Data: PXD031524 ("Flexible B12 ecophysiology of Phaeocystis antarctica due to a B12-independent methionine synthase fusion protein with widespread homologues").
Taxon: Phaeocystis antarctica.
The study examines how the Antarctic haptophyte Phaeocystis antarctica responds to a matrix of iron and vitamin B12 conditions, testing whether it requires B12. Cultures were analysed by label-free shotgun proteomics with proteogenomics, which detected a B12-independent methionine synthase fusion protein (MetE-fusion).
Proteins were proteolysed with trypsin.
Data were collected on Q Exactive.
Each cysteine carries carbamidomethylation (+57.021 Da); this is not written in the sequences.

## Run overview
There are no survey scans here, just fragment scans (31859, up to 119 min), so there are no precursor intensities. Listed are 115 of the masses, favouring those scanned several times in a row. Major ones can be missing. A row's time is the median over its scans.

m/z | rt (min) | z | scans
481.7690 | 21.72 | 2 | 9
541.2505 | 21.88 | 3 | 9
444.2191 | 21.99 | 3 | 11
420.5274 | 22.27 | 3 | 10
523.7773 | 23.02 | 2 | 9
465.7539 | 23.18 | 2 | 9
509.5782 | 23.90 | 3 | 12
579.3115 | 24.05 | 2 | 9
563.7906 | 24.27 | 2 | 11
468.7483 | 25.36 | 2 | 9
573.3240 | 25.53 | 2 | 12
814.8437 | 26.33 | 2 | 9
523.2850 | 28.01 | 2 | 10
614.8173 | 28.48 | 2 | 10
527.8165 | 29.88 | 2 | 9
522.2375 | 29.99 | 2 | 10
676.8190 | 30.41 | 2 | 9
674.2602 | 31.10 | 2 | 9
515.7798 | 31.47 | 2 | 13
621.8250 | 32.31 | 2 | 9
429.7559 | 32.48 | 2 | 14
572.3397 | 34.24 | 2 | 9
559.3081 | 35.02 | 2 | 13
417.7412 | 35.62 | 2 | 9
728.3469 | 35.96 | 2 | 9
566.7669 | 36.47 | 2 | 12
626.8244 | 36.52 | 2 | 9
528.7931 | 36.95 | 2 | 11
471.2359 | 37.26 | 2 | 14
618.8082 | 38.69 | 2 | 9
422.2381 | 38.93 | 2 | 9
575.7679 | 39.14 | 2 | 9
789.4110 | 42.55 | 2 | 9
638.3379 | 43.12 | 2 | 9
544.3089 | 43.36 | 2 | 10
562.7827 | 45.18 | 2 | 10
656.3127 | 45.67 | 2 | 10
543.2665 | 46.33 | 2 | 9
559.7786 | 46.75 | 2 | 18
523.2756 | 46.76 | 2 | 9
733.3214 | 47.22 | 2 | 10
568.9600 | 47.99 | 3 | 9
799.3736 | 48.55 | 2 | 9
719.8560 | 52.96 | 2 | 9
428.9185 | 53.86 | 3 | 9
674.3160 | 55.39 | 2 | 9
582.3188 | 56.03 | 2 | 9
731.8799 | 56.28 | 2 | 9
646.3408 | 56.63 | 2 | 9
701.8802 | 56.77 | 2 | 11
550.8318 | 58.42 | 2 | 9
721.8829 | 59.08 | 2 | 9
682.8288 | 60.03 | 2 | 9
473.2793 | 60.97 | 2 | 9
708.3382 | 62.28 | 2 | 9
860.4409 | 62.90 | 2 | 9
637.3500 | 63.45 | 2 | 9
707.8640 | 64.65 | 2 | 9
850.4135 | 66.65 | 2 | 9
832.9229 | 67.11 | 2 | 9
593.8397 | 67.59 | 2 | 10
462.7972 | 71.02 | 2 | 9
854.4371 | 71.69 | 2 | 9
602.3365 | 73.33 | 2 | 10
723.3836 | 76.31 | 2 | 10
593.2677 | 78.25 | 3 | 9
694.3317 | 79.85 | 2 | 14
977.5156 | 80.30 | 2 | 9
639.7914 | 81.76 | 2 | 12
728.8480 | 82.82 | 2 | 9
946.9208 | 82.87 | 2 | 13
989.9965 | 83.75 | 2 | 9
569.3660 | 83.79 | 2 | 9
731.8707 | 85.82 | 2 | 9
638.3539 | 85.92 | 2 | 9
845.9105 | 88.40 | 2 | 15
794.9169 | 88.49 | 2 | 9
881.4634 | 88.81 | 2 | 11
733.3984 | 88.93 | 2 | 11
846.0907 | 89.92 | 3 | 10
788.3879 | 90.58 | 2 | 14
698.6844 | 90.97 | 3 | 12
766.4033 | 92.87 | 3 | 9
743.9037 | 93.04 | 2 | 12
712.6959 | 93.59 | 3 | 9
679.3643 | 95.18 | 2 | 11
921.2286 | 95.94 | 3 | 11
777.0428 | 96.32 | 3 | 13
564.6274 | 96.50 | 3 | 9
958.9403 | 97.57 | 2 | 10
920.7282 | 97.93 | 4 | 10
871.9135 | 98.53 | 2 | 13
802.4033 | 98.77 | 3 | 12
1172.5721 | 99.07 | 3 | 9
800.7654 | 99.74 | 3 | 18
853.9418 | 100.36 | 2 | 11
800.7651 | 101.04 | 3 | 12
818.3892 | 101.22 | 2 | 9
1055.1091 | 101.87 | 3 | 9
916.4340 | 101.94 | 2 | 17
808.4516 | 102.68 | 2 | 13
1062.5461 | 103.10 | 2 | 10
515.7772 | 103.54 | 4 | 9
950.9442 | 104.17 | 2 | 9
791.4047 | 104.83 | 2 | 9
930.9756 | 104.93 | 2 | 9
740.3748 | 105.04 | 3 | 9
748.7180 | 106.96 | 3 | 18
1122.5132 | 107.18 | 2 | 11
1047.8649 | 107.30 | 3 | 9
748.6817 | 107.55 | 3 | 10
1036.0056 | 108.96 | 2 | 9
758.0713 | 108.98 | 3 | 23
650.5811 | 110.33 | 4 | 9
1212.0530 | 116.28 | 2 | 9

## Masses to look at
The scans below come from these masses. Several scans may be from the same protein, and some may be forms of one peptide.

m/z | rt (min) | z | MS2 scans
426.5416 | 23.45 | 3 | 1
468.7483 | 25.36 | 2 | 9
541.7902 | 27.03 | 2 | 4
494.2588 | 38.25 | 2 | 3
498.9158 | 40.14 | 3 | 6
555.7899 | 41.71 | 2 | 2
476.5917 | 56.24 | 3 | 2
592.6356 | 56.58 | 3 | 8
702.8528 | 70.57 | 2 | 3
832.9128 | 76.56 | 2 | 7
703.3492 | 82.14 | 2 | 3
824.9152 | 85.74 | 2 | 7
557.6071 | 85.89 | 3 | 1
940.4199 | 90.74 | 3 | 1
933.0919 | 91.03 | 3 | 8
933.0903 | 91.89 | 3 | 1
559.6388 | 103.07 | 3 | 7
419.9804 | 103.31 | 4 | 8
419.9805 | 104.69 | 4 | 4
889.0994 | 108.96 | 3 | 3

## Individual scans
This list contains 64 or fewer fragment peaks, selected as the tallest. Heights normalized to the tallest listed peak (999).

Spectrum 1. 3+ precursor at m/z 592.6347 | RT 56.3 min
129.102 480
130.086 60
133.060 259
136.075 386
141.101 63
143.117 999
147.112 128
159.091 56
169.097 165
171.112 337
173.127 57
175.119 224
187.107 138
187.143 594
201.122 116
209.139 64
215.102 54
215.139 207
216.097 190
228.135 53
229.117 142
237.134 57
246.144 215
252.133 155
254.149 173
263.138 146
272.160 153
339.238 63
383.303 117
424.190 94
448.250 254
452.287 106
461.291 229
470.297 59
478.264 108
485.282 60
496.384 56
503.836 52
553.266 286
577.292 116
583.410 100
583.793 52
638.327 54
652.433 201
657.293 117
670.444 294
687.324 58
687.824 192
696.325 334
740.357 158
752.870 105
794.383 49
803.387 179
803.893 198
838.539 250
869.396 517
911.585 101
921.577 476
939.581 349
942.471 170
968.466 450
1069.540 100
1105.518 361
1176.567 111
Fragment assignments: 175.119 = y(1) +R; 448.250 = y(4) +TAT; 577.292 = y(5) +E; 740.357 = y(6) +Y; 869.396 = y(7) +E; 968.466 = y(8) +V; 1105.518 = y(9) +H; 553.266 = y(9)^2; 1176.567 = y(10) +A; 696.325 = y(12)^2 +NT; 752.870 = y(13)^2 +I; 803.387 = y(14)^2 +T; 171.112 = b(2) +GI; 272.160 = b(3) +T; 687.324 = y(12)-H2O^2; 794.383 = y(14)-H2O^2; 254.149 = b(3)-H2O; 143.117 = a(2); 187.143 = int(IT-CO); 201.122 = int(VE-CO); 209.139 = int(HV-CO); 215.139 = int(IT); 216.097 = int(NT); 228.135 = int(IN); 229.117 = int(VE); 237.134 = int(HV); 424.190 = int(NTAH); 136.075 = immonium Y; 803.893 = y(14)^2 13C
Ranked matches:
1. GITINTAHVEYETATR | confident, 99%
Protein: Elongation factor Tu (tufA, G9FI86)

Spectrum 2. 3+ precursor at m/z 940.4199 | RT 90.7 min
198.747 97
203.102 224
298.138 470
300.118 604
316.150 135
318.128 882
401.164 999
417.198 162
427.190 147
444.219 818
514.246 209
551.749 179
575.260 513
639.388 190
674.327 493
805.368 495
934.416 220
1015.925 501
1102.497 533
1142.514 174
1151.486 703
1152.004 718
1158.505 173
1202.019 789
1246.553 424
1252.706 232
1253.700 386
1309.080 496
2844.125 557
Fragment assignments: 444.219 = y(4); 674.327 = y(6) +VM; 805.368 = y(7) +M; 934.416 = y(8) +E; 1102.497 = y(10) +PA; 551.749 = y(10)^2; 1246.553 = y(12) +GS; 1015.925 = y(19)^2; 1151.486 = y(22)^2 +GTI; 1202.019 = y(23)^2 +T; 1309.080 = y(25)^2 +DV; 203.102 = b(2) +TT; 318.128 = b(3) +D; 417.198 = b(4) +V; 575.260 = b(6) +TG; 427.190 = y(4)-NH3; 1142.514 = y(22)-H2O^2; 300.118 = b(3)-H2O; 298.138 = int(PAE); 316.150 = int(TDV)
Ranked matches:
1. TTDVTGTIVQFTGDDGSPAEMVMPGDR with a sodium ion in place of a proton (+21.982 Da); the site is not settled | tentative, 40%
Protein: Elongation factor Tu (tufA, G9FI86), if the peptide is right

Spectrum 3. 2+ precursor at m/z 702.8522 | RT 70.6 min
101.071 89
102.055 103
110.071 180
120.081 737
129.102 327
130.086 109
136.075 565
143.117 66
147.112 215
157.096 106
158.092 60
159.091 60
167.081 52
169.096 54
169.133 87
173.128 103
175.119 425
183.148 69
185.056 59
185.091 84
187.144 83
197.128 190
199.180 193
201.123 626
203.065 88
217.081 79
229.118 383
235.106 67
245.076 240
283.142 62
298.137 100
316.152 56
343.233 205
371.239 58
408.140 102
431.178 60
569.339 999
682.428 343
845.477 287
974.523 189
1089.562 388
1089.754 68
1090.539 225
Fragment assignments: 175.119 = y(1) +R; 371.239 = y(3) +PV; 569.339 = y(5) +PT; 682.428 = y(6) +I; 845.477 = y(7) +Y; 974.523 = y(8) +E; 1089.562 = y(9) +D; 203.065 = b(2) +DS; 316.152 = b(3) +I; 431.178 = b(4) +D; 158.092 = y(1)-NH3; 185.056 = b(2)-H2O; 298.137 = b(3)-H2O; 169.133 = int(PV-CO); 173.128 = int(SI-CO); 197.128 = int(PV); 201.123 = int(SI); 217.081 = int(DE-CO); 229.118 = int(ID); 245.076 = int(DE); 408.140 = int(DEY); 102.055 = immonium E; 136.075 = immonium Y
Ranked matches:
1. DSIDEYIPTPVR | confident, 99%
Protein: Elongation factor Tu (tufA, G9FI86)

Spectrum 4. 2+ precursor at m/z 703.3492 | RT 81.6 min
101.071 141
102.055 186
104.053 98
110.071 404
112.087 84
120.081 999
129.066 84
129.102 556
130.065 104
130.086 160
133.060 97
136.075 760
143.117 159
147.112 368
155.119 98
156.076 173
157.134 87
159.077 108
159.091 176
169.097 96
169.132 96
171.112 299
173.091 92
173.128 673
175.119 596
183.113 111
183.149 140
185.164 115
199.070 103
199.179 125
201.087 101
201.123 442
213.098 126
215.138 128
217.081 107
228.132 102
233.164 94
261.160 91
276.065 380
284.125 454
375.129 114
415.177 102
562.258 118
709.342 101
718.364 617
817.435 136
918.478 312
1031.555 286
Fragment assignments: 175.119 = y(1) +R; 718.364 = y(5); 817.435 = y(6) +V; 918.478 = y(7) +T; 1031.555 = y(8) +I; 276.065 = b(2) +DC; 375.129 = b(3) +V; 112.087 = immonium R-NH3; 136.075 = immonium Y; 159.091 = immonium W
Ranked matches:
1. DCVITVPPYWR | confident, 99%
Protein: Uncharacterized protein (PANT1444_LOCUS8815, A0A7S0EL18)

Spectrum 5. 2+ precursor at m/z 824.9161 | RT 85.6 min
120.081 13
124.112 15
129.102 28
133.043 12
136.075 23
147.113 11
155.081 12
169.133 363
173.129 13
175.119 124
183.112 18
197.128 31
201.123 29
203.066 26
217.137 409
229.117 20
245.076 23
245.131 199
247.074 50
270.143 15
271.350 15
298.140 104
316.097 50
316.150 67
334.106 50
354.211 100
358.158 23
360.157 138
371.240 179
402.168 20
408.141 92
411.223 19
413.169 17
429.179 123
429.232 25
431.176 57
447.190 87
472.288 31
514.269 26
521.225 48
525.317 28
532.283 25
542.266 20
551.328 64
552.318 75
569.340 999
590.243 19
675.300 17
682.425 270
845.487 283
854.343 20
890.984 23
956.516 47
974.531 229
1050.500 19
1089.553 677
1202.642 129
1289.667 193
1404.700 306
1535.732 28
Compared with scan 3, the neutral mass is about 244.13 Da heavier. The peaks in common include that scan's y(1), y(3), y(5), y(6), y(7), y(8) and y(9). Moved by the same mass: scan 3's b(2) to 447.190 (b(4) here), b(4) to 675.300 (b(6) here).
Fragment assignments: 175.119 = y(1) +R; 371.240 = y(3) +PV; 472.288 = y(4) +T; 569.340 = y(5) +P; 682.425 = y(6) +I; 845.487 = y(7) +Y; 974.531 = y(8) +E; 1089.553 = y(9) +D; 1202.642 = y(10) +I; 1289.667 = y(11) +S; 1404.700 = y(12) +D; 1535.732 = y(13) +M; 245.131 = b(2) +LM; 360.157 = b(3) +D; 447.190 = b(4) +S; 675.300 = b(6) +ID; 354.211 = y(3)-NH3; 551.328 = y(5)-H2O; 552.318 = y(5)-NH3; 956.516 = y(8)-H2O; 429.179 = b(4)-H2O; 542.266 = b(5)-H2O; 217.137 = a(2); 169.133 = int(PV-CO); 173.129 = int(SI-CO); 183.112 = int(SI-H2O); 197.128 = int(PV); 201.123 = int(SI); 203.066 = int(DS); 229.117 = int(ID); 245.076 = int(DE); 247.074 = int(MD); 298.140 = int(DSI-H2O); 316.097 = int(MDS-H2O); 316.150 = int(DSI); 334.106 = int(MDS); 358.158 = int(IDE); 408.141 = int(DEY); 431.176 = int(DSID); 521.225 = int(IDEY); 136.075 = immonium Y
Ranked matches:
1. LMDSIDEYIPTPVR | confident, 99%
Protein: Elongation factor Tu (tufA, G9FI86)

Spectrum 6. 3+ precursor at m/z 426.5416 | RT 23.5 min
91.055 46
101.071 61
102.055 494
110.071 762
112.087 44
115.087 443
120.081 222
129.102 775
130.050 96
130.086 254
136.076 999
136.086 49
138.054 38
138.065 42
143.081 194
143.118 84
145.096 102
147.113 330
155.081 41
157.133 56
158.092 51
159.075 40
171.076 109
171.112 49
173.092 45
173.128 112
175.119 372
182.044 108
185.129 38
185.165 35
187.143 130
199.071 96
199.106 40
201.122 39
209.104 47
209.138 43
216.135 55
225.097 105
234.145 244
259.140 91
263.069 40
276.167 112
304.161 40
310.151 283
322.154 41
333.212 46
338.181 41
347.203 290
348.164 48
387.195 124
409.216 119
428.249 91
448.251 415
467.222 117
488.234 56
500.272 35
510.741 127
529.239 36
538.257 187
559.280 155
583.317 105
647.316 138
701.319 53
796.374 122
Fragment assignments: 175.119 = y(1) +R; 276.167 = y(2) +T; 347.203 = y(3) +A; 448.251 = y(4) +T; 173.092 = b(2) +TA; 310.151 = b(3) +H; 409.216 = b(4) +V; 538.257 = b(5) +E; 701.319 = b(6) +Y; 158.092 = y(1)-NH3; 259.140 = y(2)-NH3; 559.280 = y(5)-H2O; 155.081 = b(2)-H2O; 145.096 = a(2); 209.104 = int(AH); 529.239 = int(HVEY); 102.055 = immonium E; 110.071 = immonium H; 112.087 = immonium R-NH3; 136.076 = immonium Y
Ranked matches:
1. TAHVEYETATR | confident, 99%
Protein: Elongation factor Tu (tufA, G9FI86)

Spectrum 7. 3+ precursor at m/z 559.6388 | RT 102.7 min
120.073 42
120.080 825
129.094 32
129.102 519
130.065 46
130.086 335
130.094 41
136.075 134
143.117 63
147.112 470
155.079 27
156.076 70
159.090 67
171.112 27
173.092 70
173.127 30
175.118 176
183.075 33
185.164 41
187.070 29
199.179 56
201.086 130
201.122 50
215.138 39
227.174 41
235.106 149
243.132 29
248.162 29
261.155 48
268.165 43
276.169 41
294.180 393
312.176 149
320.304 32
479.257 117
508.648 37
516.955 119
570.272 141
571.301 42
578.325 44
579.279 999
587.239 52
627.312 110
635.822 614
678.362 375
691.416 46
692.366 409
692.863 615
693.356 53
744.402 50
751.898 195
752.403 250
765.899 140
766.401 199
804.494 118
Fragment assignments: 147.112 = y(1) +K; 294.180 = y(2) +F; 587.239 = b(5); 579.279 = b(9)^2; 635.822 = b(10)^2 +L; 692.366 = b(11)^2 +I; 765.899 = b(12)^2 +F; 129.102 = y(1)-H2O; 130.086 = y(1)-NH3; 276.169 = y(2)-H2O; 570.272 = b(9)-H2O^2; 627.312 = b(10)-NH3^2; 187.070 = int(GE); 199.179 = int(LI-CO); 227.174 = int(LI); 120.080 = immonium F; 159.090 = immonium W; 692.863 = b(11)^2 13C; 766.401 = b(12)^2 13C
Ranked matches:
1. ERGEDK(me3)WVDLIFK | doubtful, 35%
Protein: Elongation factor Tu (tufA, G9FI86), if the peptide is right

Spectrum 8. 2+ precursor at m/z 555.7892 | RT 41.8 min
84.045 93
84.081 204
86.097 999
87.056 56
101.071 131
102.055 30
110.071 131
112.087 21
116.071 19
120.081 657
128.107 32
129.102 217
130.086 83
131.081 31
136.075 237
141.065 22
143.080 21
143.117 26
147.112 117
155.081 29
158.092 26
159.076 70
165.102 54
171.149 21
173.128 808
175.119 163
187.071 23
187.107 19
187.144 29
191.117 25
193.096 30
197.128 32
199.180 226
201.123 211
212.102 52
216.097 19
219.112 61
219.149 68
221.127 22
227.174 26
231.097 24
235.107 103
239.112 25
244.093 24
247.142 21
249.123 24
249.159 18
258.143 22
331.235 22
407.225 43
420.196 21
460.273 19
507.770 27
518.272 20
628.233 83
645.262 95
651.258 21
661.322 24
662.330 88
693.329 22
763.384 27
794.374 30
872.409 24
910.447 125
Fragment assignments: nothing assigned
Ranked matches: no reliable match

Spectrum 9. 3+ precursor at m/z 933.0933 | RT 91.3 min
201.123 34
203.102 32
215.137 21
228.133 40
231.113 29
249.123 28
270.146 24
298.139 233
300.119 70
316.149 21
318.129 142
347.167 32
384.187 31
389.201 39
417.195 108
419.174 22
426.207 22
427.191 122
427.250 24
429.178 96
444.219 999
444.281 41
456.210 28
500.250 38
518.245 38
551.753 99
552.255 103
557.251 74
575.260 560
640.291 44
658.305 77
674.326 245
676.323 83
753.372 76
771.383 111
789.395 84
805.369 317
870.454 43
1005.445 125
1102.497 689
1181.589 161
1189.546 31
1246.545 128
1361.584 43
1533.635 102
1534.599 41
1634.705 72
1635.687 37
Fragment assignments: 347.167 = y(3) +GDR; 444.219 = y(4) +P; 674.326 = y(6) +VM; 805.369 = y(7) +M; 1005.445 = y(9) +AE; 1102.497 = y(10) +P; 551.753 = y(10)^2; 1189.546 = y(11) +S; 1246.545 = y(12) +G; 1361.584 = y(13) +D; 1533.635 = y(15) +GD; 203.102 = b(2) +TT; 318.129 = b(3) +D; 417.195 = b(4) +V; 518.245 = b(5) +T; 575.260 = b(6) +G; 676.323 = b(7) +T; 789.395 = b(8) +I; 426.207 = y(4)-H2O; 427.191 = y(4)-NH3; 300.119 = b(3)-H2O; 557.251 = b(6)-H2O; 658.305 = b(7)-H2O; 771.383 = b(8)-H2O; 870.454 = b(9)-H2O; 389.201 = a(4); 201.123 = int(VT); 215.137 = int(TI); 228.133 = int(VQ); 231.113 = int(MV); 249.123 = int(FT); 298.139 = int(PAE); 316.149 = int(TDV); 429.178 = int(PAEM); 552.255 = y(10)^2 13C
Ranked matches:
1. TTDVTGTIVQFTGDDGSPAEMVMPGDR | confident, 99%
Protein: Elongation factor Tu (tufA, G9FI86)

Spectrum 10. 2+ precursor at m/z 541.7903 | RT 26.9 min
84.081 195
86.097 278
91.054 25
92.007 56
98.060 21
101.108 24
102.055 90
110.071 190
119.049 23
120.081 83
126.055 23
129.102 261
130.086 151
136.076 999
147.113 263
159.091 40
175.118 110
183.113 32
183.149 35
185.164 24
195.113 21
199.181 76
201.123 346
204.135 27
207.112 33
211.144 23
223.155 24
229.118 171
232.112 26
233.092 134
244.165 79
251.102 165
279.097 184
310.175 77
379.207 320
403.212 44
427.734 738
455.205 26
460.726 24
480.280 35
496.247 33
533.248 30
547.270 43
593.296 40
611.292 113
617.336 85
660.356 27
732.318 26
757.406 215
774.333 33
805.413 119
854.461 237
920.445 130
Fragment assignments: 147.113 = y(1) +K; 244.165 = y(2) +P; 547.270 = y(5) +ESS; 660.356 = y(6) +I; 757.406 = y(7) +P; 379.207 = y(7)^2; 854.461 = y(8) +P; 427.734 = y(8)^2; 229.118 = b(2) +VE; 129.102 = y(1)-H2O; 130.086 = y(1)-NH3; 201.123 = a(2); 183.149 = int(PI-CO); 195.113 = int(PP); 211.144 = int(PI); 84.081 = immonium K-NH3; 86.097 = immonium L/I; 101.108 = immonium K; 102.055 = immonium E
Ranked matches:
1. VEPPIESSPK | confident, 99%
Protein: Uncharacterized protein (PANT1444_LOCUS8815, A0A7S0EL18)
Probable co-eluting peptide: YDSTHGLYK, charge 2, m/z 542.26; its peaks: 279.097 = b(2); 310.175 = y(2); 480.280 = y(4); 617.336 = y(5); 805.413 = y(7); 920.445 = y(8)

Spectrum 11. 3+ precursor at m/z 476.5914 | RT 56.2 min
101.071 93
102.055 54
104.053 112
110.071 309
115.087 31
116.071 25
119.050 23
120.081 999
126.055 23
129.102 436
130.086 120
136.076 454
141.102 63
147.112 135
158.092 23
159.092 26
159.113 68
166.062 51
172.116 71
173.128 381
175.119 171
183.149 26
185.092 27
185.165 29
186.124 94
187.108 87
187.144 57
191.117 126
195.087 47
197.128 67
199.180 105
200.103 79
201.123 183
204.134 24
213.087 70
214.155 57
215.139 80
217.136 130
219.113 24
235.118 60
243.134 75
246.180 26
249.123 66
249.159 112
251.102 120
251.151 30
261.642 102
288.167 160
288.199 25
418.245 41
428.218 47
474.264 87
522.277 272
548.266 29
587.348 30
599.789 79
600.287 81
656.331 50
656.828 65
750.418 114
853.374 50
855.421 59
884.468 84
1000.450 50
Fragment assignments: 147.112 = y(1) +K; 204.134 = y(2) +G; 548.266 = y(5) +ENT; 855.421 = y(8) +GHI; 428.218 = y(8)^2; 219.113 = b(2) +FA; 129.102 = y(1)-H2O; 130.086 = y(1)-NH3; 186.124 = y(2)-H2O; 187.108 = y(2)-NH3; 191.117 = a(2); 101.071 = immonium Q; 102.055 = immonium E; 110.071 = immonium H; 120.081 = immonium F
Ranked matches:
1. FAQIIGHIENTGK | tentative, 55%
Protein: Ribosomal protein L2 C-terminal domain-containing protein (PANT1444_LOCUS7450, A0A7S0EFU0), if the peptide is right

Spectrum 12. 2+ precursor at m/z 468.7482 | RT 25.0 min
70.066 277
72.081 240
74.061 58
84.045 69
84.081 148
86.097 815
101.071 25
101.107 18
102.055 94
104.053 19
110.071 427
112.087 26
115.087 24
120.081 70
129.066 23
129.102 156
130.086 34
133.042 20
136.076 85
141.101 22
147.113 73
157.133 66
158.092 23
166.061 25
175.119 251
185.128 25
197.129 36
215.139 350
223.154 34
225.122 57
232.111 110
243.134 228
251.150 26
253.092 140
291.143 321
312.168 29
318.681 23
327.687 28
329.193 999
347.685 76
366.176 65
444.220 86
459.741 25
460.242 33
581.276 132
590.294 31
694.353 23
Fragment assignments: 175.119 = y(1) +R; 329.193 = y(3) +PG; 444.220 = y(4) +D; 581.276 = y(5) +H; 291.143 = y(5)^2; 347.685 = y(6)^2 +I; 243.134 = b(2) +EL; 158.092 = y(1)-NH3; 312.168 = y(3)-NH3; 225.122 = b(2)-H2O; 590.294 = b(5)-H2O; 102.055 = a(1); 215.139 = a(2); 459.741 = precursor-H2O^2; 223.154 = int(IH-CO); 251.150 = int(IH); 253.092 = int(HD); 366.176 = int(IHD); 70.066 = immonium P; 84.045 = immonium E-H2O; 86.097 = immonium L/I; 110.071 = immonium H; 112.087 = immonium R-NH3
Ranked matches:
1. ELIHDPGR | confident, 99%
Protein: Ribosomal protein L2 C-terminal domain-containing protein (PANT1444_LOCUS7450, A0A7S0EFU0)

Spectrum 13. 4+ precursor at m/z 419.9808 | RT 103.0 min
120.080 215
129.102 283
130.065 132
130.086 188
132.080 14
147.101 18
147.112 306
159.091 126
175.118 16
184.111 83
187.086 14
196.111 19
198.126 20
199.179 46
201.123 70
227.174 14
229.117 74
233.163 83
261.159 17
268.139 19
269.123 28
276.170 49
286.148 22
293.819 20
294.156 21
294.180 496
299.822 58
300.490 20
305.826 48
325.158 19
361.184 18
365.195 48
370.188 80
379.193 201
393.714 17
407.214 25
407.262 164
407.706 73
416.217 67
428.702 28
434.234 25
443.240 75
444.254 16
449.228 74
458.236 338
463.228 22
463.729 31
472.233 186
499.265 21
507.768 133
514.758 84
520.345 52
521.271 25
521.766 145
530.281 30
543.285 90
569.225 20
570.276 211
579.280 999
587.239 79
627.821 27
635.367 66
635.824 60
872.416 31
Fragment assignments: 147.112 = y(1) +K; 294.180 = y(2) +F; 407.262 = y(3) +I; 520.345 = y(4) +L; 635.367 = y(5) +D; 286.148 = b(2) +ER; 587.239 = b(5) +GED; 379.193 = b(6)^2 +K(me3); 472.233 = b(7)^2 +W; 521.766 = b(8)^2 +V; 579.280 = b(9)^2 +D; 635.824 = b(10)^2 +L; 129.102 = y(1)-H2O; 130.086 = y(1)-NH3; 276.170 = y(2)-H2O; 268.139 = b(2)-H2O; 269.123 = b(2)-NH3; 325.158 = b(3)-H2O; 569.225 = b(5)-H2O; 370.188 = b(6)-H2O^2; 463.228 = b(7)-H2O^2; 570.276 = b(9)-H2O^2; 199.179 = int(LI-CO); 201.123 = int(DL-CO); 227.174 = int(LI); 229.117 = int(DL); 233.163 = int(IF-CO); 261.159 = int(IF); 120.080 = immonium F; 159.091 = immonium W
Ranked matches:
1. ERGEDK(me3)WVDLIFK | fairly confident, 90%
Protein: Elongation factor Tu (tufA, G9FI86)

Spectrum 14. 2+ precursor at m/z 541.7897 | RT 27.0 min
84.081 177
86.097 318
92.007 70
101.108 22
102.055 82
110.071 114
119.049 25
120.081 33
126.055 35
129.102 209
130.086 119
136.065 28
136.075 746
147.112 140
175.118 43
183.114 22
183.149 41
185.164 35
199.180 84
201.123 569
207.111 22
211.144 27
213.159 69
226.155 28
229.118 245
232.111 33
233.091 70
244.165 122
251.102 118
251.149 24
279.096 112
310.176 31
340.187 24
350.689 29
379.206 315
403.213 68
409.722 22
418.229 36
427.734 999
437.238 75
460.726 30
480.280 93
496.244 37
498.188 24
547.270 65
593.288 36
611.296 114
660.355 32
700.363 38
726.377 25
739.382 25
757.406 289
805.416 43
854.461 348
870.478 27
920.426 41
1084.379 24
Same precursor as scan 10 and at about the same time. Recurring here: that scan's y(1), y(2), y(5), y(6), y(7), y(7)^2, y(8) and y(8)^2.
Fragment assignments: 147.112 = y(1) +K; 244.165 = y(2) +P; 418.229 = y(4) +SS; 547.270 = y(5) +E; 660.355 = y(6) +I; 757.406 = y(7) +P; 379.206 = y(7)^2; 854.461 = y(8) +P; 427.734 = y(8)^2; 229.118 = b(2) +VE; 129.102 = y(1)-H2O; 130.086 = y(1)-NH3; 226.155 = y(2)-H2O; 201.123 = a(2); 183.149 = int(PI-CO); 211.144 = int(PI); 340.187 = int(PIE); 437.238 = int(EPPI); 84.081 = immonium K-NH3; 86.097 = immonium L/I; 101.108 = immonium K; 102.055 = immonium E
Ranked matches:
1. VEPPIESSPK | confident, 99%
Protein: Uncharacterized protein (PANT1444_LOCUS8815, A0A7S0EL18)

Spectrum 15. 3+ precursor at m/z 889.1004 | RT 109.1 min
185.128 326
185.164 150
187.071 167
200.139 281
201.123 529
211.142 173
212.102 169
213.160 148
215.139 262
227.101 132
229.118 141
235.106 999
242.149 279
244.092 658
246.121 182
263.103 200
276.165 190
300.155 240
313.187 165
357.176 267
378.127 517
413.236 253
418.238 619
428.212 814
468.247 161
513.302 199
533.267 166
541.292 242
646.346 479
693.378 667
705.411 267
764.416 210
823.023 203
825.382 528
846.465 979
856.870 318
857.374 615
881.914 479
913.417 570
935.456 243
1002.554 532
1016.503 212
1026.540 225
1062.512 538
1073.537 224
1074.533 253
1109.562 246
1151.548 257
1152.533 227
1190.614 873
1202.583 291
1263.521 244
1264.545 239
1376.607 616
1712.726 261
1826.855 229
Fragment assignments: 418.238 = y(3) +KDR; 533.267 = y(4) +D; 646.346 = y(5) +L; 846.465 = y(7) +TV; 1002.554 = y(9) +GV; 1190.614 = y(11) +GM; 1073.537 = y(19)^2; 263.103 = b(2) +DF; 378.127 = b(3) +D; 1263.521 = b(11); 1376.607 = b(12) +L; 693.378 = y(13)-NH3^2; 235.106 = a(2)
Ranked matches:
1. DFDAADEVRDELVGMGVTVLDKDR | fairly confident, 90%
Protein: Cysteinyl-tRNA ligase anticodon binding domain-containing protein (PANT1444_LOCUS10316, A0A7S0EQ48)

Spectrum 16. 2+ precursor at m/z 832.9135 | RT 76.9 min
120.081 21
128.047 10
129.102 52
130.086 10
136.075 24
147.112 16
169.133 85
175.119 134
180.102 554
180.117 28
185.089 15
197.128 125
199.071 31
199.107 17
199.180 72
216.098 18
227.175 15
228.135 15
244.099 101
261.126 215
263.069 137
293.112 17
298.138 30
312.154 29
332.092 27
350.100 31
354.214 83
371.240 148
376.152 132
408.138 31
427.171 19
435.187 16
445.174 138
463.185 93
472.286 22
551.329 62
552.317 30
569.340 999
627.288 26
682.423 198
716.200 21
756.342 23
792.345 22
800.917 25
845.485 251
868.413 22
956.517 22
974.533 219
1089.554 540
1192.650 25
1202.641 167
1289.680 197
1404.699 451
Against scan 5, the neutral mass is about 15.99 Da heavier. The peaks in common include scan 5's y(5), y(6), y(7), y(8), y(9), y(10), y(11) and y(12). Moved by the same mass: scan 5's b(2) to 261.126, b(3) to 376.152, b(4) to 463.185.
Fragment assignments: 175.119 = y(1) +R; 371.240 = y(3) +PV; 472.286 = y(4) +T; 569.340 = y(5) +P; 682.423 = y(6) +I; 845.485 = y(7) +Y; 974.533 = y(8) +E; 1089.554 = y(9) +D; 1202.641 = y(10) +I; 1289.680 = y(11) +S; 1404.699 = y(12) +D; 261.126 = b(2) +LM(ox); 376.152 = b(3) +D; 463.185 = b(4) +S; 354.214 = y(3)-NH3; 551.329 = y(5)-H2O; 552.317 = y(5)-NH3; 956.517 = y(8)-H2O; 197.128 = b(2)-CH4SO; 312.154 = b(3)-CH4SO; 445.174 = b(4)-H2O; 756.342 = b(7)-CH4SO; 435.187 = a(4); 800.917 = precursor-CH4SO^2; 199.107 = int(PT); 263.069 = int(M(ox)D); 293.112 = int(EY); 332.092 = int(M(ox)DS-H2O); 350.100 = int(M(ox)DS); 408.138 = int(DEY); 136.075 = immonium Y
Ranked matches:
1. LM(ox)DSIDEYIPTPVR | confident, 99%
Protein: Elongation factor Tu (tufA, G9FI86)

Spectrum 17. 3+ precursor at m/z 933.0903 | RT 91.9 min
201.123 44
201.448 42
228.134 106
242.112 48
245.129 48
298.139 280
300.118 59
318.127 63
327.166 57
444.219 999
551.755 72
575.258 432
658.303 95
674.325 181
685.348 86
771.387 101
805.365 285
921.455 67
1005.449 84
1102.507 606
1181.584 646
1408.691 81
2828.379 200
Same precursor as scan 9. Recurring here: that scan's b(3), b(6), y(4), y(6), y(7), y(9), y(10) and y(10)^2.
Fragment assignments: 444.219 = y(4); 674.325 = y(6) +VM; 805.365 = y(7) +M; 1005.449 = y(9) +AE; 1102.507 = y(10) +P; 551.755 = y(10)^2; 318.127 = b(3) +TTD; 575.258 = b(6) +VTG; 300.118 = b(3)-H2O; 658.303 = b(7)-H2O; 771.387 = b(8)-H2O; 201.123 = int(VT); 228.134 = int(VQ); 242.112 = int(GSP); 298.139 = int(PAE)
Ranked matches:
1. TTDVTGTIVQFTGDDGSPAEMVMPGDR | fairly confident, 90%
Protein: Elongation factor Tu (tufA, G9FI86)

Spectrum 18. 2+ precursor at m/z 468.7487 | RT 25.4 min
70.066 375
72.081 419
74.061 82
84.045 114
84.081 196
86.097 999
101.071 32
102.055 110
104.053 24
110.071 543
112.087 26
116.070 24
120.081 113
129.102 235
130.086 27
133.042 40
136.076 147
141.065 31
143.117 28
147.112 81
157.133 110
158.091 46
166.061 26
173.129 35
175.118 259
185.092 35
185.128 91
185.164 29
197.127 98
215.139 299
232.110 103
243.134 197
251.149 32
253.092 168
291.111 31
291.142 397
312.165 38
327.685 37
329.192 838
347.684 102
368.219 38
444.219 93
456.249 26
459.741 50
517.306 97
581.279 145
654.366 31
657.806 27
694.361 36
The same precursor as scan 12 and at about the same time. The peaks in common include scan 12's b(2), y(1), y(3), y(4), y(5), y(5)^2 and y(6)^2.
Fragment assignments: 175.118 = y(1) +R; 329.192 = y(3) +PG; 444.219 = y(4) +D; 581.279 = y(5) +H; 291.142 = y(5)^2; 694.361 = y(6) +I; 347.684 = y(6)^2; 243.134 = b(2) +EL; 158.091 = y(1)-NH3; 312.165 = y(3)-NH3; 102.055 = a(1); 215.139 = a(2); 459.741 = precursor-H2O^2; 251.149 = int(IH); 253.092 = int(HD); 70.066 = immonium P; 84.045 = immonium E-H2O; 86.097 = immonium L/I; 110.071 = immonium H; 112.087 = immonium R-NH3
Ranked matches:
1. ELIHDPGR | confident, 99%
Protein: Ribosomal protein L2 C-terminal domain-containing protein (PANT1444_LOCUS7450, A0A7S0EFU0)

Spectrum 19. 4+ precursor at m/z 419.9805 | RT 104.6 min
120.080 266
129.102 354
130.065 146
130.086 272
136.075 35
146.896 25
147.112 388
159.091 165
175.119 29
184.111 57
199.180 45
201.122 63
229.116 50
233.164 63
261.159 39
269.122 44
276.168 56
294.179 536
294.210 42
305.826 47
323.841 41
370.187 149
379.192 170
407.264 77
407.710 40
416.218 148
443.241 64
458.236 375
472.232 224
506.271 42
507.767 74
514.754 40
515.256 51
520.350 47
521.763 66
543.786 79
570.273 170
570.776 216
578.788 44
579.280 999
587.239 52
Same precursor as scan 13, but 2 min later. The peaks in common include scan 13's b(6)^2, b(7)^2, b(8)^2, b(9)^2, y(1), y(2), y(3) and y(4).
Fragment assignments: 147.112 = y(1) +K; 294.179 = y(2) +F; 407.264 = y(3) +I; 520.350 = y(4) +L; 587.239 = b(5); 379.192 = b(6)^2 +K(me3); 472.232 = b(7)^2 +W; 521.763 = b(8)^2 +V; 579.280 = b(9)^2 +D; 129.102 = y(1)-H2O; 130.086 = y(1)-NH3; 276.168 = y(2)-H2O; 269.122 = b(2)-NH3; 370.187 = b(6)-H2O^2; 570.273 = b(9)-H2O^2; 201.122 = int(DL-CO); 229.116 = int(DL); 233.164 = int(IF-CO); 261.159 = int(IF); 120.080 = immonium F; 159.091 = immonium W; 570.776 = b(9)-H2O^2 13C
Ranked matches:
1. ERGEDK(me3)WVDLIFK | fairly confident, 90%
Protein: Elongation factor Tu (tufA, G9FI86)

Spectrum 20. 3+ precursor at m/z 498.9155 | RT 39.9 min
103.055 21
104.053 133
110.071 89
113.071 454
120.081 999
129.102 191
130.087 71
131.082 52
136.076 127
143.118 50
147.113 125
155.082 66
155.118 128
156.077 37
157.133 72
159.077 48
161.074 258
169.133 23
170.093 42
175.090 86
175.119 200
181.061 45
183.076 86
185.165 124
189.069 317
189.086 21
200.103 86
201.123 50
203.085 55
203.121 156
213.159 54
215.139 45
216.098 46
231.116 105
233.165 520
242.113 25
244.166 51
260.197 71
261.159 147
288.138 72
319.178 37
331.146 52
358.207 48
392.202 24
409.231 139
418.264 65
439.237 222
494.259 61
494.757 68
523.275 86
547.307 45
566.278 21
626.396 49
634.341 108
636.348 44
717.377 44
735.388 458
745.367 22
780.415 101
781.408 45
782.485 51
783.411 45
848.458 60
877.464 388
Fragment assignments: 175.119 = y(1) +R; 409.231 = y(3) +PH; 523.275 = y(4) +N; 780.415 = y(7) +GSI; 877.464 = y(8) +P; 439.237 = y(8)^2; 189.069 = b(2) +GM; 288.138 = b(3) +V; 392.202 = y(3)-NH3; 494.259 = y(9)-H2O^2; 494.757 = y(9)-NH3^2; 161.074 = a(2); 242.113 = int(PGS); 331.146 = int(MAQ); 104.053 = immonium M; 110.071 = immonium H
Ranked matches:
1. GMVMAQPGSINPHR | confident, 99%
Protein: Elongation factor Tu (tufA, G9FI86)
Probable co-eluting peptide: FLTSEGTLK, charge 2, m/z 498.27; its peaks: 147.113 = y(1); 260.197 = y(2); 261.159 = b(2); 418.264 = y(4); 547.307 = y(5); 634.341 = y(6); 735.388 = y(7)

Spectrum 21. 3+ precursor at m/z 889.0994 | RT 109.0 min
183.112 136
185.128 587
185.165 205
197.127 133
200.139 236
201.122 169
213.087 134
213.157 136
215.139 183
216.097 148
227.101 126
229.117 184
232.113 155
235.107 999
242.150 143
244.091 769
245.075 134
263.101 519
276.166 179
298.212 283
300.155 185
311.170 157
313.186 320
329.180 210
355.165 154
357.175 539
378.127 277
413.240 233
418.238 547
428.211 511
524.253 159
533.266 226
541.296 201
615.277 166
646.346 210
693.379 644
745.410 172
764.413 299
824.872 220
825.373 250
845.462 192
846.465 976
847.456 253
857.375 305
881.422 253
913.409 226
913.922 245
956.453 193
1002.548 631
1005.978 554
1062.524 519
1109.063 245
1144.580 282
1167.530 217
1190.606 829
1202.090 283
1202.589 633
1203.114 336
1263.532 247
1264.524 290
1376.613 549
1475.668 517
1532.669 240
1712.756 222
Same precursor as scan 15 and at about the same time. The peaks in common include that scan's b(11), b(12), y(3), y(4), y(5), y(7), y(9) and y(11).
Fragment assignments: 418.238 = y(3) +KDR; 533.266 = y(4) +D; 646.346 = y(5) +L; 745.410 = y(6) +V; 846.465 = y(7) +T; 1002.548 = y(9) +GV; 1190.606 = y(11) +GM; 1109.063 = y(20)^2; 1144.580 = y(21)^2 +A; 1202.090 = y(22)^2 +D; 263.101 = b(2) +DF; 378.127 = b(3) +D; 1263.532 = b(11); 1376.613 = b(12) +L; 1475.668 = b(13) +V; 1532.669 = b(14) +G; 693.379 = y(13)-NH3^2; 235.107 = a(2); 183.112 = int(VT-H2O); 185.165 = int(LV-CO); 201.122 = int(VT); 213.157 = int(LV); 229.117 = int(EV); 245.075 = int(DE); 1202.589 = y(22)^2 13C; 1264.524 = b(11) 13C
Ranked matches:
1. DFDAADEVRDELVGMGVTVLDKDR | confident, 99%
Protein: Cysteinyl-tRNA ligase anticodon binding domain-containing protein (PANT1444_LOCUS10316, A0A7S0EQ48)

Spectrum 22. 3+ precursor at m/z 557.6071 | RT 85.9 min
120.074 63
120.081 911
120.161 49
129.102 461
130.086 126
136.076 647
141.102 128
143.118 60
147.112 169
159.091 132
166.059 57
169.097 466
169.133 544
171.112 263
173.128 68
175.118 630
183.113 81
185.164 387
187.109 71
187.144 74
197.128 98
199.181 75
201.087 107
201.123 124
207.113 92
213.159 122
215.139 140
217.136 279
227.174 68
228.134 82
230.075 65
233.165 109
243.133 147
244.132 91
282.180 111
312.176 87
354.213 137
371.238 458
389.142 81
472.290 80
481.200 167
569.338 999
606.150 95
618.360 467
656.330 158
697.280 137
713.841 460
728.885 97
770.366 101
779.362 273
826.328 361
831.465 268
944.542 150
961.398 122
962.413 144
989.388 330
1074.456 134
Against scan 5, the neutral mass is about 21.98 Da heavier. The peaks in common include that scan's y(1), y(3), y(4) and y(5). Shifted by that mass: that scan's b(6) to 697.280.
Fragment assignments: 175.118 = y(1) +R; 371.238 = y(3) +PV; 472.290 = y(4) +T; 569.338 = y(5) +P; 656.330 = y(11)^2; 713.841 = y(12)^2 +D; 779.362 = y(13)^2 +M; 697.280 = b(6); 826.328 = b(7) +E; 989.388 = b(8) +Y; 354.213 = y(3)-NH3; 228.134 = y(4)-NH3^2; 217.136 = a(2); 961.398 = a(8); 169.133 = int(PV-CO); 173.128 = int(SI-CO); 183.113 = int(SI-H2O); 197.128 = int(PV); 201.123 = int(SI); 136.076 = immonium Y
Ranked matches:
1. LMDSIDEYIPTPVR, carrying a sodium ion in place of a proton (+21.982 Da) at an undetermined site | fairly confident, 90%
Protein: Elongation factor Tu (tufA, G9FI86)

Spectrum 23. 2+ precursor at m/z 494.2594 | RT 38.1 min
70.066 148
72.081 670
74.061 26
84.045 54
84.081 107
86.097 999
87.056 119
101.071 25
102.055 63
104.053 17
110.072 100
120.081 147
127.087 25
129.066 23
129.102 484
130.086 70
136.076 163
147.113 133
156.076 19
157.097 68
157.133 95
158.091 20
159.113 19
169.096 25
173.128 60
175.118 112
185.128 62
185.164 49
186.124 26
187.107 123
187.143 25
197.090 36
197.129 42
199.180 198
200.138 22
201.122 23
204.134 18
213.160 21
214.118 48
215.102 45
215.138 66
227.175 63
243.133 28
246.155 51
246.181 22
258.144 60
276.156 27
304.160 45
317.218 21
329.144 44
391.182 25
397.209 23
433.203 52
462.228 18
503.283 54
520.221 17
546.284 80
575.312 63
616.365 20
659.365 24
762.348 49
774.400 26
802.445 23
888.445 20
Fragment assignments: 175.118 = y(1) +R; 304.160 = y(2) +E; 433.203 = y(3) +E; 546.284 = y(4) +L; 659.365 = y(5) +L; 774.400 = y(6) +D; 888.445 = y(7) +N; 214.118 = b(2) +VN; 329.144 = b(3) +D; 158.091 = y(1)-NH3; 197.090 = b(2)-NH3; 186.124 = a(2); 199.180 = int(LL-CO); 215.138 = int(LE-CO); 227.175 = int(LL); 243.133 = int(LE); 72.081 = immonium V; 84.045 = immonium E-H2O; 86.097 = immonium L/I; 87.056 = immonium N; 102.055 = immonium E
Ranked matches:
1. VNDLLEER | confident, 99%
Protein: Cysteinyl-tRNA ligase anticodon binding domain-containing protein (PANT1444_LOCUS10316, A0A7S0EQ48)

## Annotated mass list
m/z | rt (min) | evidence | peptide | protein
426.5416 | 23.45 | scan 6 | TAHVEYETATR | tufA
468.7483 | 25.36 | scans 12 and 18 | ELIHDPGR | Ribosomal protein L2 C-terminal domain-containing protein (A0A7S0EFU0)
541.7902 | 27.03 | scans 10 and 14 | VEPPIESSPK | Uncharacterized protein (A0A7S0EL18)
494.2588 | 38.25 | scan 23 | VNDLLEER | Cysteinyl-tRNA ligase anticodon binding domain-containing protein (A0A7S0EQ48)
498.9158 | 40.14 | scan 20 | GMVMAQPGSINPHR | tufA
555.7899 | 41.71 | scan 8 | unassigned | -
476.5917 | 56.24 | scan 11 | FAQIIGHIENTGK (uncertain) | Ribosomal protein L2 C-terminal domain-containing protein (A0A7S0EFU0), if the peptide is right
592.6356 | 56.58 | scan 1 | GITINTAHVEYETATR | tufA
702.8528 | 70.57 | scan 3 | DSIDEYIPTPVR | tufA
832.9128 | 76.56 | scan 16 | LM(ox)DSIDEYIPTPVR | tufA
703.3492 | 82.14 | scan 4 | DCVITVPPYWR | Uncharacterized protein (A0A7S0EL18)
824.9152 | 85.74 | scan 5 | LMDSIDEYIPTPVR | tufA
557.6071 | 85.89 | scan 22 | LMDSIDEYIPTPVR, carrying a sodium ion in place of a proton (+21.982 Da) at an undetermined site | tufA
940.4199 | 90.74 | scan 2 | TTDVTGTIVQFTGDDGSPAEMVMPGDR + a sodium ion in place of a proton (+21.982 Da) (site open) (only a guess) | tufA, if the peptide is right
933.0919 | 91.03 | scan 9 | TTDVTGTIVQFTGDDGSPAEMVMPGDR | tufA
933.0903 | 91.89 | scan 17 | TTDVTGTIVQFTGDDGSPAEMVMPGDR | tufA
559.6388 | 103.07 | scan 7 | ERGEDK(me3)WVDLIFK (only a guess) | tufA, if the peptide is right
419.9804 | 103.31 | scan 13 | ERGEDK(me3)WVDLIFK | tufA
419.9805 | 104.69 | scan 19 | ERGEDK(me3)WVDLIFK | tufA
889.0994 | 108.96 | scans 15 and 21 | DFDAADEVRDELVGMGVTVLDKDR | Cysteinyl-tRNA ligase anticodon binding domain-containing protein (A0A7S0EQ48)

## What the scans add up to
- Scans 1, 3, 5, 6, 9, 13, 16, 17, 19, 20 and 22: 7 peptides of Elongation factor Tu (tufA, G9FI86). These scans cover residues 61-76, 189-215, 300-313 and 345-371 of its 409 residues. Scans 2 and 7 may belong here too.
- Scans 4, 10 and 14: 2 peptides of Uncharacterized protein (PANT1444_LOCUS8815, A0A7S0EL18). These scans cover residues 153-163 and 278-287 of its 720 residues.
- Scans 15, 21 and 23: 2 peptides of Cysteinyl-tRNA ligase anticodon binding domain-containing protein (PANT1444_LOCUS10316, A0A7S0EQ48). These scans cover residues 73-80 and 88-111 of its 136 residues.